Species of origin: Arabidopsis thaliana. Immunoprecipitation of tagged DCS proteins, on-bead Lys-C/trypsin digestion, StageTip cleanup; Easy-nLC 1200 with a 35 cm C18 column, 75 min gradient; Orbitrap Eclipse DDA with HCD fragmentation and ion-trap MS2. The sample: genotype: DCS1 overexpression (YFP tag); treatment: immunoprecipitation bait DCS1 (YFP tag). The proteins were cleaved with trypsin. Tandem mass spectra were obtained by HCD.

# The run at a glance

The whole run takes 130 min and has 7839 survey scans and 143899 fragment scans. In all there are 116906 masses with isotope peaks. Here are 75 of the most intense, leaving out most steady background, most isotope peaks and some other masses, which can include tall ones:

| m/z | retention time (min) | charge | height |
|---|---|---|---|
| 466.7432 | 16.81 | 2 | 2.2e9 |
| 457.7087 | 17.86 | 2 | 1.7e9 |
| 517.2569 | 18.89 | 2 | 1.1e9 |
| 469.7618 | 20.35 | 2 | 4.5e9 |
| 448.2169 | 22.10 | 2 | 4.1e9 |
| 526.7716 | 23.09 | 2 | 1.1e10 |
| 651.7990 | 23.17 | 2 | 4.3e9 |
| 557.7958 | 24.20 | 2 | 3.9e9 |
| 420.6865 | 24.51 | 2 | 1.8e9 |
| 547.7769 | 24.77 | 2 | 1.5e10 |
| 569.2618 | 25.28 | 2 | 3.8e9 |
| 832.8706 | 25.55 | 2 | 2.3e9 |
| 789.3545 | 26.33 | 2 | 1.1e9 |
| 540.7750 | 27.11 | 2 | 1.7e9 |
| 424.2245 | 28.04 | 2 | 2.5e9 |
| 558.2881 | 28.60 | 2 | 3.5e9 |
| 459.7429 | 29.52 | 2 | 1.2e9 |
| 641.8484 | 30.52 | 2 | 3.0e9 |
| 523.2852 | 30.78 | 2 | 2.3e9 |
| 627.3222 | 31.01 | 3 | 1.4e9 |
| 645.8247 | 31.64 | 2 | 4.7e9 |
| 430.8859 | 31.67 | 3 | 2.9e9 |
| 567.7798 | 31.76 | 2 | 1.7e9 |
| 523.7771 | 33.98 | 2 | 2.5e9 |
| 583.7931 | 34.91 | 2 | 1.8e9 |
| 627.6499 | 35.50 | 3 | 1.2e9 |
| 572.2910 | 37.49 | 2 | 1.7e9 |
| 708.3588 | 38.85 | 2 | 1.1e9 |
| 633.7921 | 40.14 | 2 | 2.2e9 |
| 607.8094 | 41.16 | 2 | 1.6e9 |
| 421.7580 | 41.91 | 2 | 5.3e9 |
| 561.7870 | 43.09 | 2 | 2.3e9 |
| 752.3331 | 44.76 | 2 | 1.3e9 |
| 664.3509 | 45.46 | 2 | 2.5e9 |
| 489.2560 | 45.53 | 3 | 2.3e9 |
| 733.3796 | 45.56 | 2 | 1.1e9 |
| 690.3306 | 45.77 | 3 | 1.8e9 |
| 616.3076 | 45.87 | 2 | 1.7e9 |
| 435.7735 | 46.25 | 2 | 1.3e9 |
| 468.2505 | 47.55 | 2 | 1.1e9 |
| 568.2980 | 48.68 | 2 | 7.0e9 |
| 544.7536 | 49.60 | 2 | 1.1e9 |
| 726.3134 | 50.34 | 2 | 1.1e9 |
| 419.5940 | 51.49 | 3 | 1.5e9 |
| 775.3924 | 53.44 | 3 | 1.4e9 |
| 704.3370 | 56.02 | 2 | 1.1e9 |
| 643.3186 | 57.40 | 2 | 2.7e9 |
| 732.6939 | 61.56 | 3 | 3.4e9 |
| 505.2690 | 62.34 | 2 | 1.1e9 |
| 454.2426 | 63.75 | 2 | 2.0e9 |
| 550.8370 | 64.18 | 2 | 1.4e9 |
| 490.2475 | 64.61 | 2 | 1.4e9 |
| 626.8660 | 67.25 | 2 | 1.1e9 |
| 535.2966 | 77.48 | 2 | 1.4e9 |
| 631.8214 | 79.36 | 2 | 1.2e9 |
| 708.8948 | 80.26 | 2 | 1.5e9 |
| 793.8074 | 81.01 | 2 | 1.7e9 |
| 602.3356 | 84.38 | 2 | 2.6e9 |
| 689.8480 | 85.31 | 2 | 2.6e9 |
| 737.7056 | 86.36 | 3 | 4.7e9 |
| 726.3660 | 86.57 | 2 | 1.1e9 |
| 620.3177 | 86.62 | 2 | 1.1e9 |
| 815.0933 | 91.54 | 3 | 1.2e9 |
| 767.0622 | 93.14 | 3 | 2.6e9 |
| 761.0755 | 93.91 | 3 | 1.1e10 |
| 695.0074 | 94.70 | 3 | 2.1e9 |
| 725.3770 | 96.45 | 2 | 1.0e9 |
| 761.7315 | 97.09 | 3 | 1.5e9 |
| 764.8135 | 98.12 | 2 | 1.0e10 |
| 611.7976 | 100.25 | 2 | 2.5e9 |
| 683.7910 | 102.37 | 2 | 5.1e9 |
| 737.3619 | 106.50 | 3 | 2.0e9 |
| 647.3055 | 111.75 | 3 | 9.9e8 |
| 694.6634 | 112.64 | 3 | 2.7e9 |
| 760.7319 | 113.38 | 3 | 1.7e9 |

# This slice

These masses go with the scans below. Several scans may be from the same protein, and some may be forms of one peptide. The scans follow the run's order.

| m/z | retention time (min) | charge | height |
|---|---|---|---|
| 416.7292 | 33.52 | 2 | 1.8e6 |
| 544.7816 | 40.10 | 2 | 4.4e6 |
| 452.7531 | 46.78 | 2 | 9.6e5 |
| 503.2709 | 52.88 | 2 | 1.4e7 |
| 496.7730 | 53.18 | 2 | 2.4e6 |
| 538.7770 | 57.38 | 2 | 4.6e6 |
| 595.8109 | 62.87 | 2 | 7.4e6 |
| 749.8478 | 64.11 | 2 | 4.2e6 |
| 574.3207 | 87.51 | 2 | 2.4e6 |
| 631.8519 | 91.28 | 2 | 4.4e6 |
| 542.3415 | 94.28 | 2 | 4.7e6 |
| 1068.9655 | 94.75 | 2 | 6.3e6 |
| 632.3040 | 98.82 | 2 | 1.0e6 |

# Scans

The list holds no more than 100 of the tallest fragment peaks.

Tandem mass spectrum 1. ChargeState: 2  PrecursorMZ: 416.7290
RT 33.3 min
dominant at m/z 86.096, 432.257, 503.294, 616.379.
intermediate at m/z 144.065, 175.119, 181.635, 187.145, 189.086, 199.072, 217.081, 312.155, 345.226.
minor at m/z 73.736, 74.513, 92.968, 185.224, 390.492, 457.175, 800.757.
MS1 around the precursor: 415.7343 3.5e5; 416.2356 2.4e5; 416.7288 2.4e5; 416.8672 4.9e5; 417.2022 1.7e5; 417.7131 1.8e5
ID: DTLASGLR
Reliability: 99%
Protein: Probable plastid-lipid-associated protein 13, chloroplastic (PAP13, Q8S9M1)
Peak identities: 175.119 y1 | 345.226 y3 | 432.257 y4 | 503.294 y5 | 616.379 y6 | 217.081 b2 | 199.072 b2-H2O | 312.155 b3-H2O | 189.086 a2 | 86.096 L/I immonium

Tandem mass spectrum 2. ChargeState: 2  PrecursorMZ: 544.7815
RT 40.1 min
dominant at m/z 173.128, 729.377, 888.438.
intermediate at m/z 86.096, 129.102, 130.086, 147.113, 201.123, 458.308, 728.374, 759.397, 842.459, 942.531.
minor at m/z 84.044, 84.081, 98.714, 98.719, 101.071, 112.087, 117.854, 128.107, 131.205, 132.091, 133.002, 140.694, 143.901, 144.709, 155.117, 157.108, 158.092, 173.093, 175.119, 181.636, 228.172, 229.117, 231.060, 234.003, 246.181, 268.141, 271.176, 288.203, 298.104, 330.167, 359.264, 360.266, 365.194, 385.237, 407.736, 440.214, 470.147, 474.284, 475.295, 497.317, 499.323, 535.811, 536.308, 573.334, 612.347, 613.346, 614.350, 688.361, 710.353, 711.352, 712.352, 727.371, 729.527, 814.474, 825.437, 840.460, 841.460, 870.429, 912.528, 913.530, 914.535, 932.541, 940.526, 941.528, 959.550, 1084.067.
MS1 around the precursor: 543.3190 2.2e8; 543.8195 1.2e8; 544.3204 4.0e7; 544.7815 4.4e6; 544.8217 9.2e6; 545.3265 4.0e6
ID: TVEADDGIIR
Reliability: 99%
Protein: ER membrane protein complex subunit 1 (AT9943_LOCUS18901, A0A7G2FBW7)
Peak identities: 175.119 y1 | 288.203 y2 | 458.308 y4 | 573.334 y5 | 688.361 y6 | 759.397 y7 | 888.438 y8 | 201.123 b2 | 330.167 b3 | 157.108 y1-H2O | 158.092 y1-NH3 | 271.176 y2-NH3 | 870.429 y8-H2O | 173.128 a2 | 229.117 int. VE | 231.060 int. DD | 84.044 E-H2O immonium | 86.096 L/I immonium | 112.087 R-NH3 immonium

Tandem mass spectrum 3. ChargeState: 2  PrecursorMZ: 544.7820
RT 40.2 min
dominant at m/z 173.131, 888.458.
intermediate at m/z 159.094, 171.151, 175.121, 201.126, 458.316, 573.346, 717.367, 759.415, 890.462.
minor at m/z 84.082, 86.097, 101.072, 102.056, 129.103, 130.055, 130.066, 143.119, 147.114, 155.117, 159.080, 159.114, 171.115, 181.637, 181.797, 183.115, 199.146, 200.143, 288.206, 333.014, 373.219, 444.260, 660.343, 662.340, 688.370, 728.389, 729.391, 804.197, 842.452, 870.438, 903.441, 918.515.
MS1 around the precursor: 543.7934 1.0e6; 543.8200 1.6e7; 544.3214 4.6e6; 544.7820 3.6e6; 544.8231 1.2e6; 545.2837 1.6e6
The same precursor as scan 2 and at about the same time. Recurring here: that scan's b2, y1, y2, y4, y5, y6, y7 and y8.
ID: TVEADDGIIR
Reliability: 99%
Protein: ER membrane protein complex subunit 1 (AT9943_LOCUS18901, A0A7G2FBW7)
Peak identities: 175.121 y1 | 288.206 y2 | 458.316 y4 | 573.346 y5 | 688.370 y6 | 759.415 y7 | 888.458 y8 | 201.126 b2 | 870.438 y8-H2O | 183.115 b2-H2O | 173.131 a2 | 143.119 int. GI-CO | 171.115 int. GI | 86.097 L/I immonium | 102.056 E immonium

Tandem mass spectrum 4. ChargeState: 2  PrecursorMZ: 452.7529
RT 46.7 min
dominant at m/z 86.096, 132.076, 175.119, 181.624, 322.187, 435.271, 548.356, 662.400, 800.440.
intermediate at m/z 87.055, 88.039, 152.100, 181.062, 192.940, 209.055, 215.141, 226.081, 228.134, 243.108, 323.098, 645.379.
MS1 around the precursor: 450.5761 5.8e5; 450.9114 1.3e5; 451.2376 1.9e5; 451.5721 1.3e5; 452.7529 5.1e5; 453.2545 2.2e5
ID: NQNILFR
Reliability: 99%
Protein: Kinesin-like protein KIN-14K (KIN14K, F4JX00) (or a close relative)
Peak identities: 175.119 y1 | 322.187 y2 | 435.271 y3 | 548.356 y4 | 662.400 y5 | 243.108 b2 | 226.081 b2-NH3 | 87.055 a1 | 228.134 int. NI | 86.096 L/I immonium

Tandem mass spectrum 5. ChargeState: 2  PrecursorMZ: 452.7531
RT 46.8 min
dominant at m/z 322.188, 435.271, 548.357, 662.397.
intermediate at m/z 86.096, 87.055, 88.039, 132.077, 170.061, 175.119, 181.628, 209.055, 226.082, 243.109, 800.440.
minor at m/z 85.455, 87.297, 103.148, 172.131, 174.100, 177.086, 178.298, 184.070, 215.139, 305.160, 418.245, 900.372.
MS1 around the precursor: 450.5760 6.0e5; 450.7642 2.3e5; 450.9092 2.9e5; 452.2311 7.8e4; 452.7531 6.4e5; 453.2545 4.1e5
The same precursor as scan 4 and at about the same time. Recurring here: scan 4's b2, y1, y2, y3, y4 and y5.
ID: NQNILFR
Reliability: 99%
Protein: Kinesin-like protein KIN-14K (KIN14K, F4JX00) (or a close relative)
Peak identities: 175.119 y1 | 322.188 y2 | 435.271 y3 | 548.357 y4 | 662.397 y5 | 243.109 b2 | 305.160 y2-NH3 | 418.245 y3-NH3 | 226.082 b2-NH3 | 87.055 a1 | 86.096 L/I immonium

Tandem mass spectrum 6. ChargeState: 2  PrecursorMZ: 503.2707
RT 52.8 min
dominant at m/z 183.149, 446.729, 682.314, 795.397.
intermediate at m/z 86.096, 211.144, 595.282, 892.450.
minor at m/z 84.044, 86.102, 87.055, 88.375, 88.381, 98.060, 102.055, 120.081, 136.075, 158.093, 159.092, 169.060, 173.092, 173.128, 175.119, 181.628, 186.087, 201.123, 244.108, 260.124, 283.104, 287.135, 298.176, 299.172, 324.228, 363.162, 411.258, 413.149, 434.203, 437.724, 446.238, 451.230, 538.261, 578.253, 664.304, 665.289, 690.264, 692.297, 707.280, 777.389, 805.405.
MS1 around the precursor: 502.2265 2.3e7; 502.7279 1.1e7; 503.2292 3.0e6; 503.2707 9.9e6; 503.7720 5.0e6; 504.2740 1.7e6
ID: IPLSGSFER
Reliability: 99%
Protein: Probable plastid-lipid-associated protein 13, chloroplastic (PAP13, Q8S9M1)
Peak identities: 175.119 y1 | 451.230 y3 | 538.261 y4 | 595.282 y5 | 682.314 y6 | 795.397 y7 | 892.450 y8 | 446.729 y8²⁺ | 211.144 b2 | 324.228 b3 | 411.258 b4 | 158.093 y1-NH3 | 287.135 y2-NH3 | 434.203 y3-NH3 | 578.253 y5-NH3 | 664.304 y6-H2O | 665.289 y6-NH3 | 777.389 y7-H2O | 437.724 y8-H2O²⁺ | 183.149 a2 | 173.128 int. LS-CO | 201.123 int. LS | 298.176 int. PLS | 84.044 E-H2O immonium | 86.096 L/I immonium | 102.055 E immonium | 120.081 F immonium

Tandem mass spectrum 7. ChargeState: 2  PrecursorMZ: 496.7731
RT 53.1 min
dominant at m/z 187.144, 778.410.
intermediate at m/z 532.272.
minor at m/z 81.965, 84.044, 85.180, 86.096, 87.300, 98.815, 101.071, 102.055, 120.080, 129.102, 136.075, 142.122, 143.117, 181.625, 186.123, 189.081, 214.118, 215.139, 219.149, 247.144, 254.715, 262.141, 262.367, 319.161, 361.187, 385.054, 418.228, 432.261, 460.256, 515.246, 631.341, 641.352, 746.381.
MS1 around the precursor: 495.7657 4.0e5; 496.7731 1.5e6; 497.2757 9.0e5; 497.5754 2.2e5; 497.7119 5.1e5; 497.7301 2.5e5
ID: TIFVNVGDK
Reliability: 99%
Protein: ER membrane protein complex subunit 1 (AT9943_LOCUS18901, A0A7G2FBW7)
Peak identities: 262.141 y2 | 319.161 y3 | 418.228 y4 | 532.272 y5 | 631.341 y6 | 778.410 y7 | 215.139 b2 | 129.102 y1-H2O | 515.246 y5-NH3 | 187.144 a2 | 186.123 int. VN-CO | 214.118 int. VN | 219.149 int. FV-CO | 247.144 int. FV | 361.187 int. FVN | 460.256 int. FVNV | 86.096 L/I immonium | 120.080 F immonium

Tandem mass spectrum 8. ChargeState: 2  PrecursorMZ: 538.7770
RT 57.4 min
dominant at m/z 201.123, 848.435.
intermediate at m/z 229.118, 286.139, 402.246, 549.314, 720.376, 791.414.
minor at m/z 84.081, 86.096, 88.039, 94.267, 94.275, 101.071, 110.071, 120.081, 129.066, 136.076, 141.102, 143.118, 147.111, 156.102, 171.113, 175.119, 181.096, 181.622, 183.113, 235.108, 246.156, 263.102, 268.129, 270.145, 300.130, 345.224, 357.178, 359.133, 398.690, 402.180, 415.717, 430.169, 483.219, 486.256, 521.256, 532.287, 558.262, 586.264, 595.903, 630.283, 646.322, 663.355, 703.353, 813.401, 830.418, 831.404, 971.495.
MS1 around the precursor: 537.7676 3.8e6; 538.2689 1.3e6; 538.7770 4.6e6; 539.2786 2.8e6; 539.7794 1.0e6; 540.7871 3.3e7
ID: DLGAGNFGVAR
Reliability: 50%
Also possible: DIGAGNFGVAR, probability 50%
Leucine and isoleucine cannot be told apart here.
Protein: Serine/threonine-protein kinase SRK2G (SRK2G, P43292) (or a close relative)
Peak identities (first sequence): 175.119 y1 | 246.156 y2 | 345.224 y3 | 402.246 y4 | 549.314 y5 | 663.355 y6 | 720.376 y7 | 791.414 y8 | 848.435 y9 | 229.118 b2 | 286.139 b3 | 357.178 b4 | 831.404 b9 | 532.287 y5-NH3 | 703.353 y7-NH3 | 268.129 b3-H2O | 88.039 a1 | 201.123 a2 | 101.071 int. GA-CO | 129.066 int. GA | 143.118 int. LG-CO | 171.113 int. LG | 300.130 int. GAGN | 86.096 L/I immonium | 120.081 F immonium

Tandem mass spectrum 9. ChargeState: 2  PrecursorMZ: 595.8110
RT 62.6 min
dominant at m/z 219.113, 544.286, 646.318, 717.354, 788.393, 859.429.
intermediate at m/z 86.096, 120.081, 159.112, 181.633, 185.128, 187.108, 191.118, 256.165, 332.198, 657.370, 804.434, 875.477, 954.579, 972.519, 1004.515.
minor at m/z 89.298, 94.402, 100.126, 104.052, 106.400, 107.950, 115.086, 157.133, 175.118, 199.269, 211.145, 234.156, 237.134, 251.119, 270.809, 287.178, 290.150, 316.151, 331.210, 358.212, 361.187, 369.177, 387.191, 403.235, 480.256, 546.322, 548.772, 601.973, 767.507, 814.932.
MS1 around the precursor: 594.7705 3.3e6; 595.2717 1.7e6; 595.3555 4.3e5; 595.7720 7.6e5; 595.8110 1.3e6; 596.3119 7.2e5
ID: FALAAAGEEVGR
Reliability: 99%
Protein: Exocyst complex component SEC6 (SEC6, Q94AI6)
Peak identities: 175.118 y1 | 331.210 y3 | 646.318 y6 | 717.354 y7 | 788.393 y8 | 859.429 y9 | 972.519 y10 | 219.113 b2 | 332.198 b3 | 403.235 b4 | 191.118 a2 | 157.133 int. AL-CO | 185.128 int. AL | 256.165 int. ALA | 86.096 L/I immonium | 120.081 F immonium

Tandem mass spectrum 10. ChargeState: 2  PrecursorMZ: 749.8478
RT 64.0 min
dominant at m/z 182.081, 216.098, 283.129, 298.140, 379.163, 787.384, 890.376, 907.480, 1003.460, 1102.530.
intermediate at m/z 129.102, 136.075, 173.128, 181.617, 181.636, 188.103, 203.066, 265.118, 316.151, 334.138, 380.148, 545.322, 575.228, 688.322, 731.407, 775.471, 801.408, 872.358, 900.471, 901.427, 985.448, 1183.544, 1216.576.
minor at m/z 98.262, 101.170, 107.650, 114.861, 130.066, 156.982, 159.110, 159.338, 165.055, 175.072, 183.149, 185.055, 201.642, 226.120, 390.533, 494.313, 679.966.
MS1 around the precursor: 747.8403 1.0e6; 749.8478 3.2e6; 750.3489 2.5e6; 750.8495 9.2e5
ID: DSLSDDKEIVNTY
Reliability: 99%
Protein: Exocyst complex component SEC6 (SEC6, Q94AI6)
Peak identities: 182.081 y1 | 283.129 y2 | 1183.544 y10 | 203.066 b2 | 316.151 b3 | 890.376 b8 | 1003.460 b9 | 1102.530 b10 | 1216.576 b11 | 265.118 y2-H2O | 379.163 y3-H2O | 380.148 y3-NH3 | 185.055 b2-H2O | 298.140 b3-H2O | 872.358 b8-H2O | 985.448 b9-H2O | 175.072 a2 | 188.103 int. NT-CO | 216.098 int. NT | 136.075 Y immonium

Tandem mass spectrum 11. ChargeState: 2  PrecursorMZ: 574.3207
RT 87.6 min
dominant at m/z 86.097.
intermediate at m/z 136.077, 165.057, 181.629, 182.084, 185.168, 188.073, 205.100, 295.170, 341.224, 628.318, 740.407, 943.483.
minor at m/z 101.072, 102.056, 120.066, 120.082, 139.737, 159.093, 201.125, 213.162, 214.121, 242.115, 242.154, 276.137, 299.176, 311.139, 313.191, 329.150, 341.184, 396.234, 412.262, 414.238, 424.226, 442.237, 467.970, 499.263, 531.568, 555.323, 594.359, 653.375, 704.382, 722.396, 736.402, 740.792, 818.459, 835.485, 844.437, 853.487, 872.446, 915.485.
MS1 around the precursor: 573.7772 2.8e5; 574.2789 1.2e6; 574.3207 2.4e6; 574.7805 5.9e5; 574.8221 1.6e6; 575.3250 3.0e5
ID: VLQAPGSSIIY
Reliability: 99%
Protein: ER membrane protein complex subunit 1 (AT9943_LOCUS18901, A0A7G2FBW7)
Peak identities: 182.084 y1 | 295.170 y2 | 736.402 y7 | 213.162 b2 | 341.224 b3 | 412.262 b4 | 653.375 b7 | 740.407 b8 | 853.487 b9 | 722.396 b8-H2O | 835.485 b9-H2O | 185.168 a2 | 201.125 int. SI | 242.115 int. PGS | 242.154 int. LQ | 313.191 int. LQA | 329.150 int. PGSS | 442.237 int. PGSSI | 555.323 int. PGSSII | 86.097 L/I immonium | 101.072 Q immonium | 136.077 Y immonium

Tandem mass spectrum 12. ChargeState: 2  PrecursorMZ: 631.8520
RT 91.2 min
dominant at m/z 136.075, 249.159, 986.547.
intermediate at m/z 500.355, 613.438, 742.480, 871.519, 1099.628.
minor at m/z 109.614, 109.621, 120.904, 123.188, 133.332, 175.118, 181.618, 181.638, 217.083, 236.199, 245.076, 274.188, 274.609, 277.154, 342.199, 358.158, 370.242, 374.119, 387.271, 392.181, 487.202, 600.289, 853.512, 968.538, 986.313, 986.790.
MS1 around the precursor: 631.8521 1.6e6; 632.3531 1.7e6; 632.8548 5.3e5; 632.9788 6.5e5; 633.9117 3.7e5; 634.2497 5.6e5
ID: YLDEEILIVR
Reliability: 99%
Protein: Probable plastid-lipid-associated protein 13, chloroplastic (PAP13, Q8S9M1)
Peak identities: 175.118 y1 | 274.188 y2 | 387.271 y3 | 500.355 y4 | 613.438 y5 | 742.480 y6 | 871.519 y7 | 986.547 y8 | 1099.628 y9 | 277.154 b2 | 392.181 b3 | 370.242 y3-NH3 | 853.512 y7-H2O | 968.538 y8-H2O | 249.159 a2 | 217.083 int. DE-CO | 245.076 int. DE | 358.158 int. LDE | 374.119 int. DEE | 487.202 int. LDEE | 136.075 Y immonium

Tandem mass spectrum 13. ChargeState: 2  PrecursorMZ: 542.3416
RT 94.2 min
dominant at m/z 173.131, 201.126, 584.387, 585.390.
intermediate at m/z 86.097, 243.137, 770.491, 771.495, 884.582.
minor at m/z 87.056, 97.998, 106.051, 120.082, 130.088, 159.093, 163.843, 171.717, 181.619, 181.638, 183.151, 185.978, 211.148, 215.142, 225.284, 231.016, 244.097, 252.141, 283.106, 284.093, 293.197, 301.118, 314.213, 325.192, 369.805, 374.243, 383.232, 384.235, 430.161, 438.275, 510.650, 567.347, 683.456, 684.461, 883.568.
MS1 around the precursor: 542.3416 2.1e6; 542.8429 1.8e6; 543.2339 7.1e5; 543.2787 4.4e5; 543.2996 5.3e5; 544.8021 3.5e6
ID: SLLSVPINLK
Reliability: 99%
Protein: ER membrane protein complex subunit 1 (AT9943_LOCUS18901, A0A7G2FBW7)
Peak identities: 374.243 y3 | 584.387 y5 | 683.456 y6 | 770.491 y7 | 883.568 y8 | 201.126 b2 | 314.213 b3 | 130.088 y1-NH3 | 383.232 b4-H2O | 173.131 a2 | 183.151 int. PI-CO | 211.148 int. PI | 325.192 int. PIN | 438.275 int. PINL | 86.097 L/I immonium | 87.056 N immonium

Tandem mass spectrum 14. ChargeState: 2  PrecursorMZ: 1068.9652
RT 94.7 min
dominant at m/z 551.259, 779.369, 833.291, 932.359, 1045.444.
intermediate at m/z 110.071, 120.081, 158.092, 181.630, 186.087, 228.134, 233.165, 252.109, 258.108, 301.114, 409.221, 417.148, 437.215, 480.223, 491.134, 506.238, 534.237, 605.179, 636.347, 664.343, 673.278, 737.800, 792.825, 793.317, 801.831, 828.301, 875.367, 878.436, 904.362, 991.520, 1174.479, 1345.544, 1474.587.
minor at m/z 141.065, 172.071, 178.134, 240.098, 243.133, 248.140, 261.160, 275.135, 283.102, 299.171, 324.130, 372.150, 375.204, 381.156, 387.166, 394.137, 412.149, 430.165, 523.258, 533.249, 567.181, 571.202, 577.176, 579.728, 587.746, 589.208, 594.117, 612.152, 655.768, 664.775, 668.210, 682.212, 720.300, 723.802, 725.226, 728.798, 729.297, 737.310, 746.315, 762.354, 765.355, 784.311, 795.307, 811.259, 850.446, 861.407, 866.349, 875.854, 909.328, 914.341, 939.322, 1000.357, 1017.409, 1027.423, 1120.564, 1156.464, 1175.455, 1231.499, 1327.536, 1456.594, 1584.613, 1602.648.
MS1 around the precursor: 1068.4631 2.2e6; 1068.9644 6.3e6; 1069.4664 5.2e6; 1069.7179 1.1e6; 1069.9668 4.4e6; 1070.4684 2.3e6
ID: not identified

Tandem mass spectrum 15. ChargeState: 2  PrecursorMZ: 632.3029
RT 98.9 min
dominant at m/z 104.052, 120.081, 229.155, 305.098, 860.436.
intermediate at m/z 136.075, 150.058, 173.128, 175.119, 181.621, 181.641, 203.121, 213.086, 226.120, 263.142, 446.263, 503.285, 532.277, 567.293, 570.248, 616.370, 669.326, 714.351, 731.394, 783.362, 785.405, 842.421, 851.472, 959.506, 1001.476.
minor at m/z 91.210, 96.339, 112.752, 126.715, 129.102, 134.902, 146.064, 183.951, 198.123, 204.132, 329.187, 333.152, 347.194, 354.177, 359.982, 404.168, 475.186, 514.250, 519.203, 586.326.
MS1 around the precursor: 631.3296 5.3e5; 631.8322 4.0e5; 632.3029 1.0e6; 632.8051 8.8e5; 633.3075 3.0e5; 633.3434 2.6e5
ID: [Acetyl]-MMVEDLGVEAK
Reliability: 95%
Protein: Exocyst complex component SEC6 (SEC6, Q94AI6)
Peak identities: 347.194 y3 | 446.263 y4 | 503.285 y5 | 616.370 y6 | 731.394 y7 | 860.436 y8 | 959.506 y9 | 305.098 b2 | 404.168 b3 | 129.102 y1-H2O | 329.187 y3-H2O | 842.421 y8-H2O | 146.064 a1 | 475.186 int. MVED | 104.052 M immonium

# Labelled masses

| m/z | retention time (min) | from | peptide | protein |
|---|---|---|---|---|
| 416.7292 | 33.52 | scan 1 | DTLASGLR | PAP13 |
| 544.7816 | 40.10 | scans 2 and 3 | TVEADDGIIR | ER membrane protein complex subunit 1 (A0A7G2FBW7) |
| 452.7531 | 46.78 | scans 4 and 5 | NQNILFR | KIN14K (or a close relative) |
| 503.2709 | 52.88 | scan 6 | IPLSGSFER | PAP13 |
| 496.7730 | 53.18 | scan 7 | TIFVNVGDK | ER membrane protein complex subunit 1 (A0A7G2FBW7) |
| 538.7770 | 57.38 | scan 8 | DLGAGNFGVAR (I or L uncertain) | SRK2G (or a close relative) |
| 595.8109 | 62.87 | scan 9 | FALAAAGEEVGR | SEC6 |
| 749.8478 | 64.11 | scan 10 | DSLSDDKEIVNTY | SEC6 |
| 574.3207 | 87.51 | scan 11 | VLQAPGSSIIY | ER membrane protein complex subunit 1 (A0A7G2FBW7) |
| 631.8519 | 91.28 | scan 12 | YLDEEILIVR | PAP13 |
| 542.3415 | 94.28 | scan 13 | SLLSVPINLK | ER membrane protein complex subunit 1 (A0A7G2FBW7) |
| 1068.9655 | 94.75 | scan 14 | unlabelled | - |
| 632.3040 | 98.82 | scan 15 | [Acetyl]-MMVEDLGVEAK | SEC6 |

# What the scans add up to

- Scans 1, 6 and 12: 3 peptides of Probable plastid-lipid-associated protein 13, chloroplastic (PAP13, Q8S9M1). These scans cover residues 241-257 and 263-272 of its 299 residues.
- Scans 2, 3, 7, 11 and 13: 4 peptides of ER membrane protein complex subunit 1 (AT9943_LOCUS18901, A0A7G2FBW7). These scans cover residues 682-691, 732-742, 844-852 and 1184-1193 of its 1533 residues.
- Scans 9, 10 and 15: 3 peptides of Exocyst complex component SEC6 (SEC6, Q94AI6). These scans cover residues 1-11, 133-145 and 157-168 of its 752 residues.